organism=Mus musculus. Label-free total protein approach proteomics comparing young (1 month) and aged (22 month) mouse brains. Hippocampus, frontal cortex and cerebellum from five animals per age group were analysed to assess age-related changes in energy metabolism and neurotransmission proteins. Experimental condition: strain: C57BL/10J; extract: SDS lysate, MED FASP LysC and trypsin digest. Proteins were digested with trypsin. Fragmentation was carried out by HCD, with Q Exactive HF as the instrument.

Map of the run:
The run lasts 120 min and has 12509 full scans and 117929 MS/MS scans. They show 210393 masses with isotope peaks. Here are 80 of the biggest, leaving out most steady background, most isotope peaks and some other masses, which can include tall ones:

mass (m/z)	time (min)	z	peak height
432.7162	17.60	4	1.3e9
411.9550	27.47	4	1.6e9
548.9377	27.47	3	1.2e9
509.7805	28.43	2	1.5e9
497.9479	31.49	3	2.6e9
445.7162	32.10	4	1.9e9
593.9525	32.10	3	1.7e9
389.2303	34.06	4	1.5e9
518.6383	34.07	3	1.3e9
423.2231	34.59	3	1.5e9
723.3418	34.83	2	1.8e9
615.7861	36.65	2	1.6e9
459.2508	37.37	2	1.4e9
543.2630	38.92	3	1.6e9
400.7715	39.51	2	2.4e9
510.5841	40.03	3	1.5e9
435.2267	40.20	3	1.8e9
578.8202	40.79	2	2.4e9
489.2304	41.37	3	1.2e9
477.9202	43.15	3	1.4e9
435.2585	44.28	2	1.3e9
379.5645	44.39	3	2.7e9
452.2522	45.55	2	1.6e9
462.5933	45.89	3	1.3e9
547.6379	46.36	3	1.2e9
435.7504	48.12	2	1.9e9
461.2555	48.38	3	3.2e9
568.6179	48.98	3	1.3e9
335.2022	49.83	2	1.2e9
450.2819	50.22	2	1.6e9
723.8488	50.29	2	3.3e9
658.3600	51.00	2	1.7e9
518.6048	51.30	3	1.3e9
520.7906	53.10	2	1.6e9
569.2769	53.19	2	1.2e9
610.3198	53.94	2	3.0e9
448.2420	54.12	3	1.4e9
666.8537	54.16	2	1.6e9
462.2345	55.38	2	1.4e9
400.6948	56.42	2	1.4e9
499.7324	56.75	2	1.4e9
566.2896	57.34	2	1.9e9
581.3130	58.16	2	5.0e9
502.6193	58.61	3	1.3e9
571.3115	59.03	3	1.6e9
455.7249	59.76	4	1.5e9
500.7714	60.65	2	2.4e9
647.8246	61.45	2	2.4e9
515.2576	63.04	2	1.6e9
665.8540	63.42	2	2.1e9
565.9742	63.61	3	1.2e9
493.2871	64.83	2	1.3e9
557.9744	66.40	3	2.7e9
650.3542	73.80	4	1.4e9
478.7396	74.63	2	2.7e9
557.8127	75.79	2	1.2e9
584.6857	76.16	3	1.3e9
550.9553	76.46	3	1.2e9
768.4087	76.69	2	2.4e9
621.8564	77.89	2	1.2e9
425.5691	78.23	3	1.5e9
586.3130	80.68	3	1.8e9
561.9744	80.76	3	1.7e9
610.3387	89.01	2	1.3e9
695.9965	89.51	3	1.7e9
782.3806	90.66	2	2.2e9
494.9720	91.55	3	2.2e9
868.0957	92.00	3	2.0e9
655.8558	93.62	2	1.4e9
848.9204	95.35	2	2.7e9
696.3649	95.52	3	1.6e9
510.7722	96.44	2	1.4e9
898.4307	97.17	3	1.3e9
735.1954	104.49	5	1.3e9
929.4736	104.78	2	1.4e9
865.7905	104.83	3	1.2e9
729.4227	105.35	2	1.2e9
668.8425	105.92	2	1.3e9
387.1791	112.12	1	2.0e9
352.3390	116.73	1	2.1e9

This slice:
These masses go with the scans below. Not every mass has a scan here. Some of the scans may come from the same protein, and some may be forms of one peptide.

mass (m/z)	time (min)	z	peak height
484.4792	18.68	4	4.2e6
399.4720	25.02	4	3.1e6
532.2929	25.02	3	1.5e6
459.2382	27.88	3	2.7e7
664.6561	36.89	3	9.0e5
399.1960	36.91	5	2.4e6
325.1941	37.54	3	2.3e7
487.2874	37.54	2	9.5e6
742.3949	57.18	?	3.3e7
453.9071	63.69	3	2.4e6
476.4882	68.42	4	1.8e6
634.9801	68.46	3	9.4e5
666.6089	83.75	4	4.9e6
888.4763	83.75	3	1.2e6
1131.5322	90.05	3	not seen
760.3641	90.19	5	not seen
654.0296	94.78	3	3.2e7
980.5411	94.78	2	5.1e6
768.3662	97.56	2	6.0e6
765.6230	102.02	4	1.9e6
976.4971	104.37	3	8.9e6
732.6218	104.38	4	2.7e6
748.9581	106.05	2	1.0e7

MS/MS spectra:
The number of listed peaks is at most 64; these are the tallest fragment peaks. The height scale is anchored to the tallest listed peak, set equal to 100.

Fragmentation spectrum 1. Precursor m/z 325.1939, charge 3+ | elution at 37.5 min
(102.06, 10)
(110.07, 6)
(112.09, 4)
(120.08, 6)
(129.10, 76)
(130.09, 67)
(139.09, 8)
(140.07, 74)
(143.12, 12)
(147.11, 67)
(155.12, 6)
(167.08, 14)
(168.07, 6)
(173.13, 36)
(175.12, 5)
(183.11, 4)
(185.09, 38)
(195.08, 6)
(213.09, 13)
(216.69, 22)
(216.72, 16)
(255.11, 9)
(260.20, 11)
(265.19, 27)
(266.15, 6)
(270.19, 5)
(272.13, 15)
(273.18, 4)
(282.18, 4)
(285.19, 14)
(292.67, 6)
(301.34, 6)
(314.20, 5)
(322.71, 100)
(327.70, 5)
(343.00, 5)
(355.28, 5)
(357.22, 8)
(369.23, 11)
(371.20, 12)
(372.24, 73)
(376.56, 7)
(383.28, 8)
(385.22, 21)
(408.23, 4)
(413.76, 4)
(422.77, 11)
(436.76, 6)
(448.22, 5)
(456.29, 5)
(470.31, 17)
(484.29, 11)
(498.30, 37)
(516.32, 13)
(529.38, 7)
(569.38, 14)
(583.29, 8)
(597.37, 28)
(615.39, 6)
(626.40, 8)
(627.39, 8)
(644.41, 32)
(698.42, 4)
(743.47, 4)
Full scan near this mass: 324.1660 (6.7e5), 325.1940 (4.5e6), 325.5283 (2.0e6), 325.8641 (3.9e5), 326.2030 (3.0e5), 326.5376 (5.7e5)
Sequence: ETVDRLLK
Conf.: 0.99
Source protein: Gamma-aminobutyric acid receptor subunit beta-2 (Gabrb2, P63137) (or a close relative)
Peak assignments:
(102.06, 10) = a1
(110.07, 6) = none
(112.09, 4) = Imm-R-NH3
(120.08, 6) = none
(129.10, 76) = y1-H2O
(130.09, 67) = y1-NH3
(139.09, 8) = none
(140.07, 74) = none
(143.12, 12) = none
(147.11, 67) = y1
(155.12, 6) = none
(167.08, 14) = none
(168.07, 6) = none
(173.13, 36) = none
(175.12, 5) = none
(183.11, 4) = none
(185.09, 38) = none
(195.08, 6) = none
(213.09, 13) = b2-H2O
(216.69, 22) = none
(216.72, 16) = none
(255.11, 9) = none
(260.20, 11) = y2
(265.19, 27) = y4++
(266.15, 6) = none
(270.19, 5) = internal-RL
(272.13, 15) = internal-DR
(273.18, 4) = none
(282.18, 4) = y7+++
(285.19, 14) = none
(292.67, 6) = none
(301.34, 6) = none
(314.20, 5) = y5-NH3++
(322.71, 100) = y5++
(327.70, 5) = none
(343.00, 5) = none
(355.28, 5) = none
(357.22, 8) = none
(369.23, 11) = none
(371.20, 12) = internal-VDR
(372.24, 73) = y6++
(376.56, 7) = none
(383.28, 8) = internal-RLL
(385.22, 21) = internal-DRL
(408.23, 4) = none
(413.76, 4) = y7-H2O++
(422.77, 11) = y7++
(436.76, 6) = none
(448.22, 5) = none
(456.29, 5) = none
(470.31, 17) = none
(484.29, 11) = internal-VDRL
(498.30, 37) = internal-DRLL
(516.32, 13) = none
(529.38, 7) = y4
(569.38, 14) = none
(583.29, 8) = none
(597.37, 28) = none
(615.39, 6) = none
(626.40, 8) = y5-H2O
(627.39, 8) = y5-NH3
(644.41, 32) = y5
(698.42, 4) = none
(743.47, 4) = y6

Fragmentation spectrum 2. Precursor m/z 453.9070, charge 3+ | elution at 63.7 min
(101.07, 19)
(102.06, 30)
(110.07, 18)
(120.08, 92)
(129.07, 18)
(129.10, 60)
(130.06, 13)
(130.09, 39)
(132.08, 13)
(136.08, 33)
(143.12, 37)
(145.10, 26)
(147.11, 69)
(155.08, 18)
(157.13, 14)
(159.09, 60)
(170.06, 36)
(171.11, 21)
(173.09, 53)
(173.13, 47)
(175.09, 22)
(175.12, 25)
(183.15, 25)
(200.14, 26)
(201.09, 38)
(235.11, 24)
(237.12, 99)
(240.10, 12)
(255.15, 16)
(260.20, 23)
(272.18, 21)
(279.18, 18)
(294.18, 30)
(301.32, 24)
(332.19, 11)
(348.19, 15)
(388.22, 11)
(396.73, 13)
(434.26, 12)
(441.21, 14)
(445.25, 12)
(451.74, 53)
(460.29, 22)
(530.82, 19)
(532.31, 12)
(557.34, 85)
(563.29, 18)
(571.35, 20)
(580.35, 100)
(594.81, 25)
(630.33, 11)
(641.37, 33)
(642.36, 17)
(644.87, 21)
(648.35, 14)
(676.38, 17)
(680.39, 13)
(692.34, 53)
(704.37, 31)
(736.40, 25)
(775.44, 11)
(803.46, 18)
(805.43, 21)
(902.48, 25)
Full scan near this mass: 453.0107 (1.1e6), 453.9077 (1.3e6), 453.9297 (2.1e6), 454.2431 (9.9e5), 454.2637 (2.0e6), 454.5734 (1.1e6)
Sequence: WLGTPIEEMRK
Conf.: 0.99
Source protein: Poly(ADP-ribose) glycohydrolase (Parg, O88622)
Peak assignments:
(101.07, 19) = none
(102.06, 30) = Imm-E
(110.07, 18) = none
(120.08, 92) = none
(129.07, 18) = none
(129.10, 60) = y1-H2O
(130.06, 13) = none
(130.09, 39) = y1-NH3
(132.08, 13) = none
(136.08, 33) = none
(143.12, 37) = none
(145.10, 26) = none
(147.11, 69) = y1
(155.08, 18) = none
(157.13, 14) = none
(159.09, 60) = Imm-W
(170.06, 36) = none
(171.11, 21) = none
(173.09, 53) = none
(173.13, 47) = none
(175.09, 22) = none
(175.12, 25) = none
(183.15, 25) = none
(200.14, 26) = none
(201.09, 38) = none
(235.11, 24) = none
(237.12, 99) = none
(240.10, 12) = none
(255.15, 16) = none
(260.20, 23) = none
(272.18, 21) = a2
(279.18, 18) = none
(294.18, 30) = none
(301.32, 24) = none
(332.19, 11) = none
(348.19, 15) = none
(388.22, 11) = none
(396.73, 13) = none
(434.26, 12) = y3
(441.21, 14) = none
(445.25, 12) = none
(451.74, 53) = y7++
(460.29, 22) = none
(530.82, 19) = none
(532.31, 12) = none
(557.34, 85) = none
(563.29, 18) = y4
(571.35, 20) = none
(580.35, 100) = none
(594.81, 25) = none
(630.33, 11) = none
(641.37, 33) = none
(642.36, 17) = none
(644.87, 21) = none
(648.35, 14) = none
(676.38, 17) = none
(680.39, 13) = none
(692.34, 53) = y5
(704.37, 31) = none
(736.40, 25) = none
(775.44, 11) = none
(803.46, 18) = none
(805.43, 21) = y6
(902.48, 25) = y7

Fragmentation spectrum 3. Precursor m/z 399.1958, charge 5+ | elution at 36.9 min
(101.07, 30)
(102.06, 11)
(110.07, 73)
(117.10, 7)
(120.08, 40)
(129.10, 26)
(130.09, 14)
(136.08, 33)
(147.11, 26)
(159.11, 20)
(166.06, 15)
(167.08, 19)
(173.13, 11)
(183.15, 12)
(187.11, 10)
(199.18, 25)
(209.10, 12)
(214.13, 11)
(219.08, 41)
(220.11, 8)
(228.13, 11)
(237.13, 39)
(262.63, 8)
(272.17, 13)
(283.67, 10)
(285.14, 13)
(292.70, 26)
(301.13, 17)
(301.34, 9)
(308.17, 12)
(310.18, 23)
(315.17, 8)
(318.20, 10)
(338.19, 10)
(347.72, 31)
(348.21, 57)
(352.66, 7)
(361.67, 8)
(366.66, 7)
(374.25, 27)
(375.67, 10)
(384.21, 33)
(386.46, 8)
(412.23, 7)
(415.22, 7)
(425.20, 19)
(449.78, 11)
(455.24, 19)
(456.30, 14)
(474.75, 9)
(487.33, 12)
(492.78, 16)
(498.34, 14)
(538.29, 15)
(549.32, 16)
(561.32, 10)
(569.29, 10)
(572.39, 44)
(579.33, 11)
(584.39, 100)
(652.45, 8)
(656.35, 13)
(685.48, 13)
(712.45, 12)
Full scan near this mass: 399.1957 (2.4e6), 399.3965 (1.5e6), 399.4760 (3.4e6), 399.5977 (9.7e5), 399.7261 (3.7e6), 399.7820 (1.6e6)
Sequence: TSLHYPESFHHPFHQK
Conf.: 0.90
Source protein: Trafficking protein particle complex 8 (Trappc8, A0A286YCX6)
Peak assignments:
(101.07, 30) = Imm-Q
(102.06, 11) = Imm-E
(110.07, 73) = Imm-H
(117.10, 7) = none
(120.08, 40) = Imm-F
(129.10, 26) = y1-H2O
(130.09, 14) = y1-NH3
(136.08, 33) = Imm-Y
(147.11, 26) = y1
(159.11, 20) = none
(166.06, 15) = none
(167.08, 19) = none
(173.13, 11) = none
(183.15, 12) = none
(187.11, 10) = y4+++
(199.18, 25) = none
(209.10, 12) = none
(214.13, 11) = none
(219.08, 41) = none
(220.11, 8) = none
(228.13, 11) = none
(237.13, 39) = none
(262.63, 8) = none
(272.17, 13) = none
(283.67, 10) = none
(285.14, 13) = none
(292.70, 26) = none
(301.13, 17) = none
(301.34, 9) = none
(308.17, 12) = none
(310.18, 23) = none
(315.17, 8) = none
(318.20, 10) = none
(338.19, 10) = none
(347.72, 31) = none
(348.21, 57) = none
(352.66, 7) = none
(361.67, 8) = none
(366.66, 7) = none
(374.25, 27) = none
(375.67, 10) = none
(384.21, 33) = none
(386.46, 8) = none
(412.23, 7) = y3
(415.22, 7) = none
(425.20, 19) = none
(449.78, 11) = none
(455.24, 19) = none
(456.30, 14) = none
(474.75, 9) = none
(487.33, 12) = none
(492.78, 16) = none
(498.34, 14) = none
(538.29, 15) = none
(549.32, 16) = none
(561.32, 10) = none
(569.29, 10) = none
(572.39, 44) = none
(579.33, 11) = none
(584.39, 100) = none
(652.45, 8) = none
(656.35, 13) = y5
(685.48, 13) = none
(712.45, 12) = none
Likely interfering peptide: VHFANQSVQPLARK [z=4] - b2 237.13 | y3 374.25 | b4 455.24 | y4 487.33 | b5 569.29 | y5 584.39 | y6 712.45

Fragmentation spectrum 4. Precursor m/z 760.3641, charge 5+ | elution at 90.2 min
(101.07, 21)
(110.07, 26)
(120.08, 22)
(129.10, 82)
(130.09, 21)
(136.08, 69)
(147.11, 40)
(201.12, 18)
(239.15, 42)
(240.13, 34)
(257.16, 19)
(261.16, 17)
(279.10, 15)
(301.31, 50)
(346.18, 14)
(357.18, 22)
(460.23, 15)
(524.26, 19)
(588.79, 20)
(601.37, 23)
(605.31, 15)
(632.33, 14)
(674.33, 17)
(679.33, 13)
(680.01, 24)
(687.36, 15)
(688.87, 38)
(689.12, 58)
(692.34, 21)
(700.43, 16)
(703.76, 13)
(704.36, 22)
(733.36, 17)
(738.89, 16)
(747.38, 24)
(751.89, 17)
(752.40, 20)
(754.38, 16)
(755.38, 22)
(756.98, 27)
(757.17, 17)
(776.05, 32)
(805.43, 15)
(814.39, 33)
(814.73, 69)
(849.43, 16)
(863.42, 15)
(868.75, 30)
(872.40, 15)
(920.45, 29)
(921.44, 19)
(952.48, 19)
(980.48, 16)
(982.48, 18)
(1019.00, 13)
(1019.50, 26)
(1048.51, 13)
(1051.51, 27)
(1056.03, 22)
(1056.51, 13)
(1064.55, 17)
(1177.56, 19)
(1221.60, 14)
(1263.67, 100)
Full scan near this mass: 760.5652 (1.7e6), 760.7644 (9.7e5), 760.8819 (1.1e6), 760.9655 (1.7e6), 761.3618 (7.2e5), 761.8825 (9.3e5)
Sequence: QAATHISLDQEYDSESSQQWRELEEHVVAVANK
Conf.: 0.60
Source protein: Trafficking protein particle complex 8 (Trappc8, A0A286YCX6), if the peptide is right
Peak assignments:
(101.07, 21) = a1
(110.07, 26) = Imm-H
(120.08, 22) = none
(129.10, 82) = y1-H2O
(130.09, 21) = y1-NH3
(136.08, 69) = Imm-Y
(147.11, 40) = y1
(201.12, 18) = none
(239.15, 42) = none
(240.13, 34) = none
(257.16, 19) = none
(261.16, 17) = y2
(279.10, 15) = none
(301.31, 50) = none
(346.18, 14) = b7-H2O++
(357.18, 22) = internal-LDQ
(460.23, 15) = b9-H2O++
(524.26, 19) = b10-H2O++
(588.79, 20) = b11-H2O++
(601.37, 23) = y6
(605.31, 15) = b6-NH3
(632.33, 14) = none
(674.33, 17) = none
(679.33, 13) = b12++
(680.01, 24) = none
(687.36, 15) = none
(688.87, 38) = none
(689.12, 58) = none
(692.34, 21) = b7-NH3
(700.43, 16) = y7
(703.76, 13) = none
(704.36, 22) = none
(733.36, 17) = none
(738.89, 16) = y13-NH3++
(747.38, 24) = none
(751.89, 17) = none
(752.40, 20) = none
(754.38, 16) = none
(755.38, 22) = none
(756.98, 27) = none
(757.17, 17) = none
(776.05, 32) = y20+++
(805.43, 15) = b8-NH3
(814.39, 33) = y21+++
(814.73, 69) = y21+++ isotope
(849.43, 16) = none
(863.42, 15) = none
(868.75, 30) = y22+++
(872.40, 15) = none
(920.45, 29) = b9-NH3
(921.44, 19) = none
(952.48, 19) = none
(980.48, 16) = none
(982.48, 18) = none
(1019.00, 13) = none
(1019.50, 26) = none
(1048.51, 13) = b10-NH3
(1051.51, 27) = none
(1056.03, 22) = none
(1056.51, 13) = none
(1064.55, 17) = none
(1177.56, 19) = b11-NH3
(1221.60, 14) = none
(1263.67, 100) = none

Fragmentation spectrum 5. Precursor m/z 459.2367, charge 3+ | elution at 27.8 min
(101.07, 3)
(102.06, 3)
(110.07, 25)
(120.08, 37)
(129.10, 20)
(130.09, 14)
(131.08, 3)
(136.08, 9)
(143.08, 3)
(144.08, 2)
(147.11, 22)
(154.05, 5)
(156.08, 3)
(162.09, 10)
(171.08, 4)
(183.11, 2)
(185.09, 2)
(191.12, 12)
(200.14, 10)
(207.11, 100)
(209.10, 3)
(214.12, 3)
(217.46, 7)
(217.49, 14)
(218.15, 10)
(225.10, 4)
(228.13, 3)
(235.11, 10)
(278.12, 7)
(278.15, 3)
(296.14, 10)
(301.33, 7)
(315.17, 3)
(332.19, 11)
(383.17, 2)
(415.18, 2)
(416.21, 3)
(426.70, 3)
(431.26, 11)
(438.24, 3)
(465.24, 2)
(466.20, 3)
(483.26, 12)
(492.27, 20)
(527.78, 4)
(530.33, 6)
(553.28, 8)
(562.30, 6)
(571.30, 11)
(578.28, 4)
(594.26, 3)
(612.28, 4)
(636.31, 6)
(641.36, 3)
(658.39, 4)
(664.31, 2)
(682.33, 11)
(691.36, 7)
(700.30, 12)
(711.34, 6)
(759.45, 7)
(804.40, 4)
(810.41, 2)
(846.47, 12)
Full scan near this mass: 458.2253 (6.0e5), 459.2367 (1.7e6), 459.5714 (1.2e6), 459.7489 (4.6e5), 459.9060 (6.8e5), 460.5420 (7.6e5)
Sequence: SFSAHSTQVVNAK
Conf.: 0.99
Source protein: Coiled-coil domain containing 28A (Ccdc28a, Q8CEI3)
Peak assignments:
(101.07, 3) = Imm-Q
(102.06, 3) = none
(110.07, 25) = Imm-H
(120.08, 37) = Imm-F
(129.10, 20) = y1-H2O
(130.09, 14) = y1-NH3
(131.08, 3) = none
(136.08, 9) = none
(143.08, 3) = none
(144.08, 2) = none
(147.11, 22) = y1
(154.05, 5) = none
(156.08, 3) = none
(162.09, 10) = none
(171.08, 4) = none
(183.11, 2) = none
(185.09, 2) = none
(191.12, 12) = none
(200.14, 10) = y2-H2O
(207.11, 100) = a2
(209.10, 3) = internal-AH
(214.12, 3) = internal-VN
(217.46, 7) = none
(217.49, 14) = none
(218.15, 10) = y2
(225.10, 4) = internal-HS
(228.13, 3) = internal-QV
(235.11, 10) = b2
(278.12, 7) = internal-SAH-H2O
(278.15, 3) = none
(296.14, 10) = internal-SAH
(301.33, 7) = none
(315.17, 3) = y3-NH3
(332.19, 11) = y3
(383.17, 2) = internal-SAHS
(415.18, 2) = none
(416.21, 3) = none
(426.70, 3) = none
(431.26, 11) = y4
(438.24, 3) = none
(465.24, 2) = none
(466.20, 3) = none
(483.26, 12) = y9-H2O++
(492.27, 20) = y9++
(527.78, 4) = y10++
(530.33, 6) = y5
(553.28, 8) = none
(562.30, 6) = y11-H2O++
(571.30, 11) = y11++
(578.28, 4) = none
(594.26, 3) = none
(612.28, 4) = none
(636.31, 6) = none
(641.36, 3) = y6-NH3
(658.39, 4) = y6
(664.31, 2) = none
(682.33, 11) = none
(691.36, 7) = none
(700.30, 12) = b7-H2O
(711.34, 6) = none
(759.45, 7) = none
(804.40, 4) = none
(810.41, 2) = none
(846.47, 12) = y8

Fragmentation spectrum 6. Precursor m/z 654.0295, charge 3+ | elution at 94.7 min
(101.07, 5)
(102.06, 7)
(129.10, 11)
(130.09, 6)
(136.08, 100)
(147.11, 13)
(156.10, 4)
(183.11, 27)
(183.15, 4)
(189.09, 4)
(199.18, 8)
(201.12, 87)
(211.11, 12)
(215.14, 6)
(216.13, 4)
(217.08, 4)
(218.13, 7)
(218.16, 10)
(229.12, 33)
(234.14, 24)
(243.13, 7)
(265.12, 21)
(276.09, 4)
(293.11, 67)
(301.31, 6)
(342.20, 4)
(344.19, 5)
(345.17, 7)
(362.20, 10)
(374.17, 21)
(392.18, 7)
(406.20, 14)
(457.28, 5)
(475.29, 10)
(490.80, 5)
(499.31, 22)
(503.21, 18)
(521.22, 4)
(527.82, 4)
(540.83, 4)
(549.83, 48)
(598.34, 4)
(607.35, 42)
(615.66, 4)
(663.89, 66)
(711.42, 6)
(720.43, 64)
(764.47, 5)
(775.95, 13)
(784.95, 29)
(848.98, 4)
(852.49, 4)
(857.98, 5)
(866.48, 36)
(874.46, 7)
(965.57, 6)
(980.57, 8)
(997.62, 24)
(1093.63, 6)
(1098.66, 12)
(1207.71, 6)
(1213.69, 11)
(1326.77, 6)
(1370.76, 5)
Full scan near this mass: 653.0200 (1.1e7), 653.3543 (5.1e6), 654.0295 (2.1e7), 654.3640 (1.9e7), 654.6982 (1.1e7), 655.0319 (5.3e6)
Sequence: EVYELLDTPGRVLLQSK
Conf.: 0.99
Source protein: Bifunctional phosphoribosylaminoimidazole carboxylase/phosphoribosylaminoimidazole succinocarboxamide synthetase (Paics, Q9DCL9)
Peak assignments:
(101.07, 5) = Imm-Q
(102.06, 7) = a1
(129.10, 11) = y1-H2O
(130.09, 6) = y1-NH3
(136.08, 100) = Imm-Y
(147.11, 13) = y1
(156.10, 4) = none
(183.11, 27) = none
(183.15, 4) = none
(189.09, 4) = internal-DT-CO
(199.18, 8) = none
(201.12, 87) = a2
(211.11, 12) = b2-H2O
(215.14, 6) = internal-EL-CO
(216.13, 4) = y2-H2O
(217.08, 4) = internal-DT
(218.13, 7) = none
(218.16, 10) = none
(229.12, 33) = b2
(234.14, 24) = y2
(243.13, 7) = internal-EL
(265.12, 21) = internal-YE-CO
(276.09, 4) = none
(293.11, 67) = internal-YE
(301.31, 6) = none
(342.20, 4) = internal-LLD
(344.19, 5) = y3-H2O
(345.17, 7) = y3-NH3
(362.20, 10) = y3
(374.17, 21) = b3-H2O
(392.18, 7) = b3
(406.20, 14) = internal-YEL
(457.28, 5) = y4-H2O
(475.29, 10) = y4
(490.80, 5) = y9-NH3++
(499.31, 22) = y9++
(503.21, 18) = b4-H2O
(521.22, 4) = b4
(527.82, 4) = none
(540.83, 4) = y10-H2O++
(549.83, 48) = y10++
(598.34, 4) = y11-H2O++
(607.35, 42) = y11++
(615.66, 4) = none
(663.89, 66) = y12++
(711.42, 6) = y13-H2O++
(720.43, 64) = y13++
(764.47, 5) = none
(775.95, 13) = y14-H2O++
(784.95, 29) = y14++
(848.98, 4) = none
(852.49, 4) = none
(857.98, 5) = none
(866.48, 36) = y15++
(874.46, 7) = none
(965.57, 6) = none
(980.57, 8) = none
(997.62, 24) = y9
(1093.63, 6) = none
(1098.66, 12) = y10
(1207.71, 6) = none
(1213.69, 11) = y11
(1326.77, 6) = y12
(1370.76, 5) = none

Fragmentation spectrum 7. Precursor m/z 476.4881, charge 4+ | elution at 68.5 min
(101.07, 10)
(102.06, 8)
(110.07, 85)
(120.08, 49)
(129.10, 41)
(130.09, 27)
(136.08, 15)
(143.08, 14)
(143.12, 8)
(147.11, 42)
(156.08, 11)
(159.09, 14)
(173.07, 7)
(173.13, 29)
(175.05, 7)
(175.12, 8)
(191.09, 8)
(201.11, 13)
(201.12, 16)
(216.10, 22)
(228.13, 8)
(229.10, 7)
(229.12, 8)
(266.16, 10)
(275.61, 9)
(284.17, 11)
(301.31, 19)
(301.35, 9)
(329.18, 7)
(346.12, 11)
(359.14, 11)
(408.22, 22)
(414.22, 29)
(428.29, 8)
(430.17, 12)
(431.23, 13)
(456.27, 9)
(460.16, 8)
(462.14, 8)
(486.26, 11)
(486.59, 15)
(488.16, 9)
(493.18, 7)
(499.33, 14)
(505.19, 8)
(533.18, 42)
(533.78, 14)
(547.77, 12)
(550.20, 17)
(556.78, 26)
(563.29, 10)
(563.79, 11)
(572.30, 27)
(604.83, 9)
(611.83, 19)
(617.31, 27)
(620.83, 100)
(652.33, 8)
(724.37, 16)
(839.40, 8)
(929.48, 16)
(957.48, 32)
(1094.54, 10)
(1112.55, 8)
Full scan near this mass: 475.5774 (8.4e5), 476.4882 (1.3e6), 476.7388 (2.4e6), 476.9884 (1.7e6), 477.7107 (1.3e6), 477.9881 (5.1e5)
Sequence: ACGNFGIPCELRVTSAHK
Conf.: 0.99
Source protein: Bifunctional phosphoribosylaminoimidazole carboxylase/phosphoribosylaminoimidazole succinocarboxamide synthetase (Paics, Q9DCL9)
Peak assignments:
(101.07, 10) = none
(102.06, 8) = Imm-E
(110.07, 85) = Imm-H
(120.08, 49) = Imm-F
(129.10, 41) = y1-H2O
(130.09, 27) = y1-NH3
(136.08, 15) = none
(143.08, 14) = none
(143.12, 8) = none
(147.11, 42) = y1
(156.08, 11) = none
(159.09, 14) = none
(173.07, 7) = none
(173.13, 29) = internal-VT-CO
(175.05, 7) = b2
(175.12, 8) = none
(191.09, 8) = none
(201.11, 13) = none
(201.12, 16) = internal-VT
(216.10, 22) = none
(228.13, 8) = none
(229.10, 7) = none
(229.12, 8) = none
(266.16, 10) = y2-H2O
(275.61, 9) = none
(284.17, 11) = y2
(301.31, 19) = none
(301.35, 9) = none
(329.18, 7) = none
(346.12, 11) = b4
(359.14, 11) = none
(408.22, 22) = none
(414.22, 29) = y11+++
(428.29, 8) = none
(430.17, 12) = none
(431.23, 13) = none
(456.27, 9) = y8++
(460.16, 8) = none
(462.14, 8) = none
(486.26, 11) = none
(486.59, 15) = none
(488.16, 9) = none
(493.18, 7) = b5
(499.33, 14) = none
(505.19, 8) = none
(533.18, 42) = b6-NH3
(533.78, 14) = none
(547.77, 12) = none
(550.20, 17) = b6
(556.78, 26) = none
(563.29, 10) = y10-H2O++
(563.79, 11) = y10-NH3++
(572.30, 27) = y10++
(604.83, 9) = none
(611.83, 19) = y11-H2O++
(617.31, 27) = none
(620.83, 100) = y11++
(652.33, 8) = none
(724.37, 16) = none
(839.40, 8) = none
(929.48, 16) = none
(957.48, 32) = none
(1094.54, 10) = none
(1112.55, 8) = none

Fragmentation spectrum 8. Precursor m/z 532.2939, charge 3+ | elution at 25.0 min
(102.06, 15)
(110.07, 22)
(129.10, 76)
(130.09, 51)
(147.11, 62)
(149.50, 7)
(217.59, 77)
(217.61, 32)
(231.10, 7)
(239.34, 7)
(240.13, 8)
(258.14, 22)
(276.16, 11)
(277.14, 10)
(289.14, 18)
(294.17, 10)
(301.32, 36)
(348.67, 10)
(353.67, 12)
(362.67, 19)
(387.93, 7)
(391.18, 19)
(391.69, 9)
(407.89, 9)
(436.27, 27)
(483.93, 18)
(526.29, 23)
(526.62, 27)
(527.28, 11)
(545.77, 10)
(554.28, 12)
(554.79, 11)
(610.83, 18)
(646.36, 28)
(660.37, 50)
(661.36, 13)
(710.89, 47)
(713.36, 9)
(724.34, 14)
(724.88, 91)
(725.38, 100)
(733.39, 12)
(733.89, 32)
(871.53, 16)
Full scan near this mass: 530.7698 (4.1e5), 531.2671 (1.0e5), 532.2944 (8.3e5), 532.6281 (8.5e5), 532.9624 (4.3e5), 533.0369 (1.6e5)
Sequence: HREATEGAVRLVEK
Conf.: 0.99
Source protein: Trafficking protein particle complex 8 (Trappc8, A0A286YCX6)
Peak assignments:
(102.06, 15) = Imm-E
(110.07, 22) = Imm-H
(129.10, 76) = y1-H2O
(130.09, 51) = y1-NH3
(147.11, 62) = y1
(149.50, 7) = none
(217.59, 77) = none
(217.61, 32) = none
(231.10, 7) = internal-TE
(239.34, 7) = none
(240.13, 8) = none
(258.14, 22) = y2-H2O
(276.16, 11) = y2
(277.14, 10) = b2-NH3
(289.14, 18) = b5-H2O++
(294.17, 10) = b2
(301.32, 36) = none
(348.67, 10) = none
(353.67, 12) = b6-H2O++
(362.67, 19) = b6++
(387.93, 7) = none
(391.18, 19) = b7++
(391.69, 9) = none
(407.89, 9) = none
(436.27, 27) = y8++
(483.93, 18) = none
(526.29, 23) = p-H2O+++
(526.62, 27) = p-NH3+++
(527.28, 11) = none
(545.77, 10) = b10-NH3++
(554.28, 12) = b10++
(554.79, 11) = none
(610.83, 18) = b11++
(646.36, 28) = none
(660.37, 50) = b12++
(661.36, 13) = none
(710.89, 47) = none
(713.36, 9) = none
(724.34, 14) = b6
(724.88, 91) = b13++
(725.38, 100) = b13++ isotope
(733.39, 12) = none
(733.89, 32) = none
(871.53, 16) = y8

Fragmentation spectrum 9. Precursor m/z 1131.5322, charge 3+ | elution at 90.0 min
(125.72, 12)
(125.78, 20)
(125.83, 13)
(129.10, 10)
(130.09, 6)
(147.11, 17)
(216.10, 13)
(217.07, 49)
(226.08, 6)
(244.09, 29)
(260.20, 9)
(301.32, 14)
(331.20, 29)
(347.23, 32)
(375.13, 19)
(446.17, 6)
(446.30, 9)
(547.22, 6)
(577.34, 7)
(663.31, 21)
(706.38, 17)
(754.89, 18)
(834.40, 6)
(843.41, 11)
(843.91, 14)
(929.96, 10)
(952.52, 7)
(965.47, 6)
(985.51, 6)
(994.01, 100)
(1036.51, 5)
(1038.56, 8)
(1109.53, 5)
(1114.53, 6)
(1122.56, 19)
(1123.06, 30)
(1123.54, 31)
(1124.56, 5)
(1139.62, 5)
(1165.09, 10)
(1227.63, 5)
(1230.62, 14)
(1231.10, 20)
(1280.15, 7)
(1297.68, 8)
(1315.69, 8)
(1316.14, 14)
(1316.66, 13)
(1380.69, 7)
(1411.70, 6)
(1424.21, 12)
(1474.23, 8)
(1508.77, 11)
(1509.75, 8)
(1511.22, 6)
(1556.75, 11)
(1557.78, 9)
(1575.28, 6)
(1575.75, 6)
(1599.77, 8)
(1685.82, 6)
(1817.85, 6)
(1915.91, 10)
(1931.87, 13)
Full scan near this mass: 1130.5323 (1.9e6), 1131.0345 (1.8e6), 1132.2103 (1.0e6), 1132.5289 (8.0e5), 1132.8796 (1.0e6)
Sequence: NEMATSEAVMGLGDPRSTMLAYDASSIQYRK
Conf.: 0.90
Source protein: Gamma-aminobutyric acid receptor subunit beta-2 (Gabrb2, P63137)
Peak assignments:
(125.72, 12) = none
(125.78, 20) = none
(125.83, 13) = none
(129.10, 10) = y1-H2O
(130.09, 6) = y1-NH3
(147.11, 17) = y1
(216.10, 13) = a2
(217.07, 49) = none
(226.08, 6) = b2-H2O
(244.09, 29) = b2
(260.20, 9) = none
(301.32, 14) = none
(331.20, 29) = none
(347.23, 32) = none
(375.13, 19) = b3
(446.17, 6) = b4
(446.30, 9) = none
(547.22, 6) = b5
(577.34, 7) = none
(663.31, 21) = none
(706.38, 17) = none
(754.89, 18) = none
(834.40, 6) = none
(843.41, 11) = none
(843.91, 14) = none
(929.96, 10) = none
(952.52, 7) = y8
(965.47, 6) = none
(985.51, 6) = y17-NH3++
(994.01, 100) = y17++
(1036.51, 5) = none
(1038.56, 8) = none
(1109.53, 5) = none
(1114.53, 6) = none
(1122.56, 19) = none
(1123.06, 30) = none
(1123.54, 31) = none
(1124.56, 5) = none
(1139.62, 5) = none
(1165.09, 10) = y21++
(1227.63, 5) = none
(1230.62, 14) = y10
(1231.10, 20) = none
(1280.15, 7) = y23++
(1297.68, 8) = none
(1315.69, 8) = none
(1316.14, 14) = none
(1316.66, 13) = none
(1380.69, 7) = none
(1411.70, 6) = none
(1424.21, 12) = none
(1474.23, 8) = y27++
(1508.77, 11) = none
(1509.75, 8) = y28++
(1511.22, 6) = none
(1556.75, 11) = none
(1557.78, 9) = none
(1575.28, 6) = y29++
(1575.75, 6) = none
(1599.77, 8) = none
(1685.82, 6) = none
(1817.85, 6) = none
(1915.91, 10) = none
(1931.87, 13) = none

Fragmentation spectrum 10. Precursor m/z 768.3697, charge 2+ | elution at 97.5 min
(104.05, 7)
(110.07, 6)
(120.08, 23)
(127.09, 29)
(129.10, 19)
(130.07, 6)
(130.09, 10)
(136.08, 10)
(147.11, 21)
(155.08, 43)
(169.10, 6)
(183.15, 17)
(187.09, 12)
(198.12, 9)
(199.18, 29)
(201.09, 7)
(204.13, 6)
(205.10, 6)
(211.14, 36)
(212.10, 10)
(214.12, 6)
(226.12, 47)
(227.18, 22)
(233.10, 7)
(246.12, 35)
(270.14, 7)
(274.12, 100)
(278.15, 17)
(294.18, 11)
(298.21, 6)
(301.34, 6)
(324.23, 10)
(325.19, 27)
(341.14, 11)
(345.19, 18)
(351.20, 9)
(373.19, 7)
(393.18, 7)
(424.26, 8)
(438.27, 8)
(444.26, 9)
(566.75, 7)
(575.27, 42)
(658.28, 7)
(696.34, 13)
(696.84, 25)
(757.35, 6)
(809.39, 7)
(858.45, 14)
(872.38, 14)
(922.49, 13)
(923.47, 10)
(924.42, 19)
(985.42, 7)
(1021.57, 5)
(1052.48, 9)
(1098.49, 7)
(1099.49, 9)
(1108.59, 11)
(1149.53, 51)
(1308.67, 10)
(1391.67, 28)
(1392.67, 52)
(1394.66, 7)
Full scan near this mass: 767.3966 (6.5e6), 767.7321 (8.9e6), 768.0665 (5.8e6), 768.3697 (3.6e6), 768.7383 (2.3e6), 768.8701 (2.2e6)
Sequence: SWLPQDCTLVDMK
Conf.: 0.90
Source protein: Bifunctional phosphoribosylaminoimidazole carboxylase/phosphoribosylaminoimidazole succinocarboxamide synthetase (Paics, Q9DCL9)
Peak assignments:
(104.05, 7) = Imm-M
(110.07, 6) = none
(120.08, 23) = none
(127.09, 29) = none
(129.10, 19) = y1-H2O
(130.07, 6) = none
(130.09, 10) = y1-NH3
(136.08, 10) = none
(147.11, 21) = y1
(155.08, 43) = none
(169.10, 6) = none
(183.15, 17) = none
(187.09, 12) = none
(198.12, 9) = none
(199.18, 29) = none
(201.09, 7) = none
(204.13, 6) = none
(205.10, 6) = none
(211.14, 36) = none
(212.10, 10) = none
(214.12, 6) = none
(226.12, 47) = none
(227.18, 22) = none
(233.10, 7) = none
(246.12, 35) = a2
(270.14, 7) = none
(274.12, 100) = b2
(278.15, 17) = y2
(294.18, 11) = none
(298.21, 6) = none
(301.34, 6) = none
(324.23, 10) = none
(325.19, 27) = none
(341.14, 11) = internal-PQD
(345.19, 18) = none
(351.20, 9) = none
(373.19, 7) = none
(393.18, 7) = y3
(424.26, 8) = none
(438.27, 8) = none
(444.26, 9) = none
(566.75, 7) = y10-NH3++
(575.27, 42) = y10++
(658.28, 7) = internal-PQDCTL
(696.34, 13) = none
(696.84, 25) = none
(757.35, 6) = none
(809.39, 7) = y7
(858.45, 14) = none
(872.38, 14) = none
(922.49, 13) = none
(923.47, 10) = none
(924.42, 19) = y8
(985.42, 7) = none
(1021.57, 5) = none
(1052.48, 9) = y9
(1098.49, 7) = none
(1099.49, 9) = none
(1108.59, 11) = none
(1149.53, 51) = y10
(1308.67, 10) = none
(1391.67, 28) = none
(1392.67, 52) = none
(1394.66, 7) = none
Likely interfering peptide: LLAESVTEVEIFGK [z=2] - y2 204.13 | b2 227.18 | b3 298.21 | y3 351.20 | y8 922.49 | y10 1108.59 | y12 1308.67

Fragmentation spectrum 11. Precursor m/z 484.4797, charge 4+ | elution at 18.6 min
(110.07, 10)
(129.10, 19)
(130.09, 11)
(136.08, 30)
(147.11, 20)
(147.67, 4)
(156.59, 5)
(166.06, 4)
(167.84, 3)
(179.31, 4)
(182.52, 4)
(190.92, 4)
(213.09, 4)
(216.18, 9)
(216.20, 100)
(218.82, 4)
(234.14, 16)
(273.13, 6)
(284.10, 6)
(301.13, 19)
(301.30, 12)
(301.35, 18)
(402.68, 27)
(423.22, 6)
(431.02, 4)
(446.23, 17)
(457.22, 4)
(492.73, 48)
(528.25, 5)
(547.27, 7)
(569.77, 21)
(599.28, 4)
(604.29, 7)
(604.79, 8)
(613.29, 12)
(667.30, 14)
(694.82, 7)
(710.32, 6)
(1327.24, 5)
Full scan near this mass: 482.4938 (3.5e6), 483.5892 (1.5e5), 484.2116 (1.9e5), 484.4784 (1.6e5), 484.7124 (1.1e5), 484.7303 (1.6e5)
Sequence: none found

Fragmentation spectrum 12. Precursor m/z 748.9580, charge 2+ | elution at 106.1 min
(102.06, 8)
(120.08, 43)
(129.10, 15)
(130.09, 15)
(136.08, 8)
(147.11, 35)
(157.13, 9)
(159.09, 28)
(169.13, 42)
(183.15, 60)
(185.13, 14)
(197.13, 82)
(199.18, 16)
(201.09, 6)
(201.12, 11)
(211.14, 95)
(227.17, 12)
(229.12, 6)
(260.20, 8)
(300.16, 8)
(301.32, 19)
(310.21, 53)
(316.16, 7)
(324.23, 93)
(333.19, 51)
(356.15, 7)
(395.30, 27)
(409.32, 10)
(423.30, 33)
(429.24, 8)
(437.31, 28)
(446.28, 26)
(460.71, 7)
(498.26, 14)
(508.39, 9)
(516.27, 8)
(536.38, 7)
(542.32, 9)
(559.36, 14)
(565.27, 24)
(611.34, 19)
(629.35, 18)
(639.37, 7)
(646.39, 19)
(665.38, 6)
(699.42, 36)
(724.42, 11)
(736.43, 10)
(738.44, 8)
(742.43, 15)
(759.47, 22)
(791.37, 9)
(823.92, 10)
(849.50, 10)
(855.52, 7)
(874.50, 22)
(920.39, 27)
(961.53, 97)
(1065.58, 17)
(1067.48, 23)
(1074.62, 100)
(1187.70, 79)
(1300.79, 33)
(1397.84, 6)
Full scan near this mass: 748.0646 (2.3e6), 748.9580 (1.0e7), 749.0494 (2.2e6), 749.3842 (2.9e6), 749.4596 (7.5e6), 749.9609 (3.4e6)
Sequence: VPLLLSDLSLLWK
Conf.: 0.99
Source protein: Trafficking protein particle complex 8 (Trappc8, A0A286YCX6)
Peak assignments:
(102.06, 8) = none
(120.08, 43) = none
(129.10, 15) = y1-H2O
(130.09, 15) = y1-NH3
(136.08, 8) = none
(147.11, 35) = y1
(157.13, 9) = none
(159.09, 28) = Imm-W
(169.13, 42) = a2
(183.15, 60) = internal-PL-CO
(185.13, 14) = none
(197.13, 82) = b2
(199.18, 16) = internal-LL-CO
(201.09, 6) = none
(201.12, 11) = internal-LS
(211.14, 95) = internal-PL
(227.17, 12) = internal-LL
(229.12, 6) = internal-DL
(260.20, 8) = none
(300.16, 8) = none
(301.32, 19) = none
(310.21, 53) = b3
(316.16, 7) = y2-NH3
(324.23, 93) = internal-PLL
(333.19, 51) = y2
(356.15, 7) = none
(395.30, 27) = a4
(409.32, 10) = none
(423.30, 33) = b4
(429.24, 8) = internal-LLSD
(437.31, 28) = internal-PLLL
(446.28, 26) = y3
(460.71, 7) = none
(498.26, 14) = none
(508.39, 9) = a5
(516.27, 8) = none
(536.38, 7) = b5
(542.32, 9) = none
(559.36, 14) = y4
(565.27, 24) = none
(611.34, 19) = none
(629.35, 18) = none
(639.37, 7) = internal-PLLLSD
(646.39, 19) = y5
(665.38, 6) = none
(699.42, 36) = y12++
(724.42, 11) = none
(736.43, 10) = none
(738.44, 8) = b7
(742.43, 15) = none
(759.47, 22) = y6
(791.37, 9) = none
(823.92, 10) = none
(849.50, 10) = none
(855.52, 7) = none
(874.50, 22) = y7
(920.39, 27) = none
(961.53, 97) = y8
(1065.58, 17) = none
(1067.48, 23) = none
(1074.62, 100) = y9
(1187.70, 79) = y10
(1300.79, 33) = y11
(1397.84, 6) = y12

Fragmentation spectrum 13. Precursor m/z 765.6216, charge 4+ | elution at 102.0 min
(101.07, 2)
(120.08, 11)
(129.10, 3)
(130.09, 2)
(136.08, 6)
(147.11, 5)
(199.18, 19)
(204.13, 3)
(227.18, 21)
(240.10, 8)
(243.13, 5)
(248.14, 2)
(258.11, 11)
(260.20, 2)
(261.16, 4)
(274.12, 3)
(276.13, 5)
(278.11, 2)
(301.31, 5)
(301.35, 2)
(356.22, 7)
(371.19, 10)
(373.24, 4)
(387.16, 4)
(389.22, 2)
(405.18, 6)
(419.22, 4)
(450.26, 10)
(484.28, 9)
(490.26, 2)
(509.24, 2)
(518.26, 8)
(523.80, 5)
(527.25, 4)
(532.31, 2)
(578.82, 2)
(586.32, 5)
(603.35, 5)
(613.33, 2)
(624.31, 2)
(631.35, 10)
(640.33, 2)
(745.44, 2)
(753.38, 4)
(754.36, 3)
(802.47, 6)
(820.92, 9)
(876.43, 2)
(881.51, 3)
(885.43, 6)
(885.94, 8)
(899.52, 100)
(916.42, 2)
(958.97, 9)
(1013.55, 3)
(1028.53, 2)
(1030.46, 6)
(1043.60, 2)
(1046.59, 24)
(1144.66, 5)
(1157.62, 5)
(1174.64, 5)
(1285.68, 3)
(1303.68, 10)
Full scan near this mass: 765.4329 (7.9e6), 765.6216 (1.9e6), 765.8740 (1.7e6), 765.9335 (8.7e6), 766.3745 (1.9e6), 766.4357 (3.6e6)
Sequence: none found
Seems to contain ions of: ILEQFPGGSIDLLK [z=2] - y1 147.11 | b2 227.18 | y2 260.20 | b3 356.22 | b4 484.28 | b5 631.35 | y8 802.47 | y9 899.52 | y10 1046.59 | y11 1174.64 | y12 1303.68

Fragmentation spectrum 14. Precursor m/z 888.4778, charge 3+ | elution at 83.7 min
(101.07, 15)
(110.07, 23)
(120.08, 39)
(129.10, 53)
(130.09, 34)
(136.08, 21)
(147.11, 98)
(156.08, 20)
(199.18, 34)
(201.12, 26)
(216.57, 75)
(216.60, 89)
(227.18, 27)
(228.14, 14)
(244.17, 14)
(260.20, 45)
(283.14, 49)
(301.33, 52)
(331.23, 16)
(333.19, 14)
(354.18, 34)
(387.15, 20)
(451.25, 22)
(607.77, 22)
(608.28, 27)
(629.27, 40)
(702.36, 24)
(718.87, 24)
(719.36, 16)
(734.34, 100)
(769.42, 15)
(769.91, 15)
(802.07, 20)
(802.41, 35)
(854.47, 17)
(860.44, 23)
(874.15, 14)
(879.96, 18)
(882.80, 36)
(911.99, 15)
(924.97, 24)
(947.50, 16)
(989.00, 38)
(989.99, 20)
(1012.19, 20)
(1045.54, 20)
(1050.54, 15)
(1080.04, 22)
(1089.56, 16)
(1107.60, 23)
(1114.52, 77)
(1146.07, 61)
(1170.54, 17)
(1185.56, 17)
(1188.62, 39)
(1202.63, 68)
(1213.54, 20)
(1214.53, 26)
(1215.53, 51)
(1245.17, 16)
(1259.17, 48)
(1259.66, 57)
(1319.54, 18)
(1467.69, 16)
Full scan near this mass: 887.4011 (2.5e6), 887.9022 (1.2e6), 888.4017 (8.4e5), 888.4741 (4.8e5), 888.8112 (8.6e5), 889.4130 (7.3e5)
Sequence: FFRPENTTVSTRPSVEQLSNLIK
Conf.: 0.90
Source protein: Trafficking protein particle complex 8 (Trappc8, A0A286YCX6)
Peak assignments:
(101.07, 15) = Imm-Q
(110.07, 23) = none
(120.08, 39) = Imm-F
(129.10, 53) = y1-H2O
(130.09, 34) = y1-NH3
(136.08, 21) = none
(147.11, 98) = y1
(156.08, 20) = none
(199.18, 34) = none
(201.12, 26) = none
(216.57, 75) = none
(216.60, 89) = none
(227.18, 27) = none
(228.14, 14) = none
(244.17, 14) = y4++
(260.20, 45) = y2
(283.14, 49) = none
(301.33, 52) = none
(331.23, 16) = none
(333.19, 14) = none
(354.18, 34) = none
(387.15, 20) = none
(451.25, 22) = b3
(607.77, 22) = none
(608.28, 27) = none
(629.27, 40) = none
(702.36, 24) = none
(718.87, 24) = b12++
(719.36, 16) = none
(734.34, 100) = none
(769.42, 15) = none
(769.91, 15) = none
(802.07, 20) = none
(802.41, 35) = none
(854.47, 17) = none
(860.44, 23) = b15++
(874.15, 14) = none
(879.96, 18) = none
(882.80, 36) = p-NH3+++
(911.99, 15) = none
(924.97, 24) = b16++
(947.50, 16) = none
(989.00, 38) = b17++
(989.99, 20) = none
(1012.19, 20) = none
(1045.54, 20) = b18++
(1050.54, 15) = none
(1080.04, 22) = b19-H2O++
(1089.56, 16) = none
(1107.60, 23) = none
(1114.52, 77) = none
(1146.07, 61) = b20++
(1170.54, 17) = none
(1185.56, 17) = none
(1188.62, 39) = none
(1202.63, 68) = b21++
(1213.54, 20) = none
(1214.53, 26) = none
(1215.53, 51) = none
(1245.17, 16) = none
(1259.17, 48) = b22++
(1259.66, 57) = none
(1319.54, 18) = none
(1467.69, 16) = none

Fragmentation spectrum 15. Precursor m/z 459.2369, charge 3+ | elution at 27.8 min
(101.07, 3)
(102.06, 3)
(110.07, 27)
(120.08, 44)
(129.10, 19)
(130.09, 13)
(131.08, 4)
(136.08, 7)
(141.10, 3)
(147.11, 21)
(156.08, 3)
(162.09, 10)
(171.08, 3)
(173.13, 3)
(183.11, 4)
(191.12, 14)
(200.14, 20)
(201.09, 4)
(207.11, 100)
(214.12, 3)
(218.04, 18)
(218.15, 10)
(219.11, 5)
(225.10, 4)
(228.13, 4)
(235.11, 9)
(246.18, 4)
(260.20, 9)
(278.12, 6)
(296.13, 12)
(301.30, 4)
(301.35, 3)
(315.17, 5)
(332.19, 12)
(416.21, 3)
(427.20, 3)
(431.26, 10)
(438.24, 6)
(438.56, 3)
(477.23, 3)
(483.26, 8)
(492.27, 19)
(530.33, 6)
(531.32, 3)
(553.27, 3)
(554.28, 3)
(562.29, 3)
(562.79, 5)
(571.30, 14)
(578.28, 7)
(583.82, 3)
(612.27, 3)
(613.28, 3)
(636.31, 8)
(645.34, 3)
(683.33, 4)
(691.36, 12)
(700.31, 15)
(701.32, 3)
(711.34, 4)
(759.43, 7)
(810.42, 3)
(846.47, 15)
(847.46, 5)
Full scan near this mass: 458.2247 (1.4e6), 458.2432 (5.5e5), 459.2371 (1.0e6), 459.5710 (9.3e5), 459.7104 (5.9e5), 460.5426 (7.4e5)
Same precursor as scan 5 and at about the same time. Shared peaks include scan 5's y1, y2, y3, y4, y5, y8, y9++ and y11++.
Sequence: SFSAHSTQVVNAK
Conf.: 0.99
Source protein: Coiled-coil domain containing 28A (Ccdc28a, Q8CEI3)
Peak assignments:
(101.07, 3) = Imm-Q
(102.06, 3) = none
(110.07, 27) = Imm-H
(120.08, 44) = Imm-F
(129.10, 19) = y1-H2O
(130.09, 13) = y1-NH3
(131.08, 4) = none
(136.08, 7) = none
(141.10, 3) = none
(147.11, 21) = y1
(156.08, 3) = none
(162.09, 10) = none
(171.08, 3) = none
(173.13, 3) = none
(183.11, 4) = none
(191.12, 14) = none
(200.14, 20) = y2-H2O
(201.09, 4) = none
(207.11, 100) = a2
(214.12, 3) = internal-VN
(218.04, 18) = none
(218.15, 10) = y2
(219.11, 5) = none
(225.10, 4) = internal-HS
(228.13, 4) = internal-QV
(235.11, 9) = b2
(246.18, 4) = none
(260.20, 9) = none
(278.12, 6) = internal-SAH-H2O
(296.13, 12) = internal-SAH
(301.30, 4) = none
(301.35, 3) = none
(315.17, 5) = y3-NH3
(332.19, 12) = y3
(416.21, 3) = internal-STQV
(427.20, 3) = none
(431.26, 10) = y4
(438.24, 6) = none
(438.56, 3) = none
(477.23, 3) = none
(483.26, 8) = y9-H2O++
(492.27, 19) = y9++
(530.33, 6) = y5
(531.32, 3) = none
(553.27, 3) = none
(554.28, 3) = none
(562.29, 3) = y11-H2O++
(562.79, 5) = y11-NH3++
(571.30, 14) = y11++
(578.28, 7) = none
(583.82, 3) = none
(612.27, 3) = none
(613.28, 3) = none
(636.31, 8) = none
(645.34, 3) = none
(683.33, 4) = none
(691.36, 12) = none
(700.31, 15) = b7-H2O
(701.32, 3) = none
(711.34, 4) = none
(759.43, 7) = y7
(810.42, 3) = none
(846.47, 15) = y8
(847.46, 5) = none

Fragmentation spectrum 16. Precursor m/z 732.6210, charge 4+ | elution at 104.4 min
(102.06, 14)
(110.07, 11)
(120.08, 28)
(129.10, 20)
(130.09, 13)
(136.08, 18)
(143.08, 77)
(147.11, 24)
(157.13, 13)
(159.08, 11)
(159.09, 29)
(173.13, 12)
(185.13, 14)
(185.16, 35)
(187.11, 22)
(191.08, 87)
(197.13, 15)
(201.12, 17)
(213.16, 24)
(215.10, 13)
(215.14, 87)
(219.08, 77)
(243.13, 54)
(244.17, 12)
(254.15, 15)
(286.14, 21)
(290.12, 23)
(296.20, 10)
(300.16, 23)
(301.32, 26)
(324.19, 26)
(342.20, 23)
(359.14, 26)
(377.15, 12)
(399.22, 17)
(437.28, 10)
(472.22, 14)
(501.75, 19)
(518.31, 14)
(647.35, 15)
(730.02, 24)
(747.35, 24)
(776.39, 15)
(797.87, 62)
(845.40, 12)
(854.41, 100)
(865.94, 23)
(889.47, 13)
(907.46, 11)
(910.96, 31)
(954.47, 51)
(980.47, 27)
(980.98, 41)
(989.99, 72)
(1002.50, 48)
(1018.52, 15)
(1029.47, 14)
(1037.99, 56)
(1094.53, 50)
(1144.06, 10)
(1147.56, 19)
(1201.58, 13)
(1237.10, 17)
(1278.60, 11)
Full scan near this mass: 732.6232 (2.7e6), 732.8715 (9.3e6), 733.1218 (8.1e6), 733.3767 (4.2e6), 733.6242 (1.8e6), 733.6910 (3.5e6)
Sequence: EIVLADVIDNDSWRLWPSGDRSQQK
Conf.: 0.90
Source protein: Bifunctional phosphoribosylaminoimidazole carboxylase/phosphoribosylaminoimidazole succinocarboxamide synthetase (Paics, Q9DCL9)
Peak assignments:
(102.06, 14) = a1
(110.07, 11) = none
(120.08, 28) = none
(129.10, 20) = y1-H2O
(130.09, 13) = y1-NH3
(136.08, 18) = none
(143.08, 77) = none
(147.11, 24) = y1
(157.13, 13) = none
(159.08, 11) = none
(159.09, 29) = Imm-W
(173.13, 12) = none
(185.13, 14) = none
(185.16, 35) = none
(187.11, 22) = none
(191.08, 87) = none
(197.13, 15) = none
(201.12, 17) = none
(213.16, 24) = none
(215.10, 13) = none
(215.14, 87) = a2
(219.08, 77) = none
(243.13, 54) = b2
(244.17, 12) = none
(254.15, 15) = none
(286.14, 21) = internal-ADV
(290.12, 23) = none
(296.20, 10) = none
(300.16, 23) = internal-LAD
(301.32, 26) = none
(324.19, 26) = b3-H2O
(342.20, 23) = b3
(359.14, 26) = none
(377.15, 12) = none
(399.22, 17) = internal-VLAD
(437.28, 10) = b4-H2O
(472.22, 14) = none
(501.75, 19) = y9++
(518.31, 14) = none
(647.35, 15) = none
(730.02, 24) = y18+++
(747.35, 24) = none
(776.39, 15) = none
(797.87, 62) = none
(845.40, 12) = none
(854.41, 100) = none
(865.94, 23) = y14++
(889.47, 13) = none
(907.46, 11) = none
(910.96, 31) = none
(954.47, 51) = none
(980.47, 27) = y16++
(980.98, 41) = y16++ isotope
(989.99, 72) = none
(1002.50, 48) = y9
(1018.52, 15) = none
(1029.47, 14) = y17-NH3++
(1037.99, 56) = y17++
(1094.53, 50) = y18++
(1144.06, 10) = y19++
(1147.56, 19) = none
(1201.58, 13) = y20++
(1237.10, 17) = y21++
(1278.60, 11) = none

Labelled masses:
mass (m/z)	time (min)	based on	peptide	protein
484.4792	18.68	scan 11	no label	-
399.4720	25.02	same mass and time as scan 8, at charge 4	HREATEGAVRLVEK	Trappc8
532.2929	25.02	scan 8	HREATEGAVRLVEK	Trappc8
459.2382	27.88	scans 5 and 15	SFSAHSTQVVNAK	Ccdc28a
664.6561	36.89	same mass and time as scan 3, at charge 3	TSLHYPESFHHPFHQK	Trappc8
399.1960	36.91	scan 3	TSLHYPESFHHPFHQK	Trappc8
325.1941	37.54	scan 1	ETVDRLLK	Gabrb2 (or a close relative)
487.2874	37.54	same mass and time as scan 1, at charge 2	ETVDRLLK	Gabrb2 (or a close relative)
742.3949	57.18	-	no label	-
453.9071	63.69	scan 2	WLGTPIEEMRK	Parg
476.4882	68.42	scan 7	ACGNFGIPCELRVTSAHK	Paics
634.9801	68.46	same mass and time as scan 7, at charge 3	ACGNFGIPCELRVTSAHK	Paics
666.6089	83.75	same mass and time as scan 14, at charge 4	FFRPENTTVSTRPSVEQLSNLIK	Trappc8
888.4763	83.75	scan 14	FFRPENTTVSTRPSVEQLSNLIK	Trappc8
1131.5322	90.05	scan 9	NEMATSEAVMGLGDPRSTMLAYDASSIQYRK	Gabrb2
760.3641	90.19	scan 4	QAATHISLDQEYDSESSQQWRELEEHVVAVANK (uncertain)	Trappc8, if the peptide is right
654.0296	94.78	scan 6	EVYELLDTPGRVLLQSK	Paics
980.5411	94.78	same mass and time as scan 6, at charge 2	EVYELLDTPGRVLLQSK	Paics
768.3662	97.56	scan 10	SWLPQDCTLVDMK	Paics
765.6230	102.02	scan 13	no label	-
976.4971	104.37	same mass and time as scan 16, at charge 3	EIVLADVIDNDSWRLWPSGDRSQQK	Paics
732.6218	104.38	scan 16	EIVLADVIDNDSWRLWPSGDRSQQK	Paics
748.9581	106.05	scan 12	VPLLLSDLSLLWK	Trappc8

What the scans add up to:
- Scans 1 and 9: 2 peptides of Gamma-aminobutyric acid receptor subunit beta-2 (Gabrb2, P63137). These scans cover residues 38-45 and 413-443 of its 512 residues. 1 of the peptides could also come from a close relative.
- Scans 3, 8, 12 and 14: 4 peptides of Trafficking protein particle complex 8 (Trappc8, A0A286YCX6). These scans cover residues 767-779, 1221-1234 and 1291-1329 of its 1437 residues. Scan 4 may belong here too.
- Scans 6, 7, 10 and 16: 4 peptides of Bifunctional phosphoribosylaminoimidazole carboxylase/phosphoribosylaminoimidazole succinocarboxamide synthetase (Paics, Q9DCL9). These scans cover residues 20-36, 179-191, 202-226 and 287-304 of its 425 residues.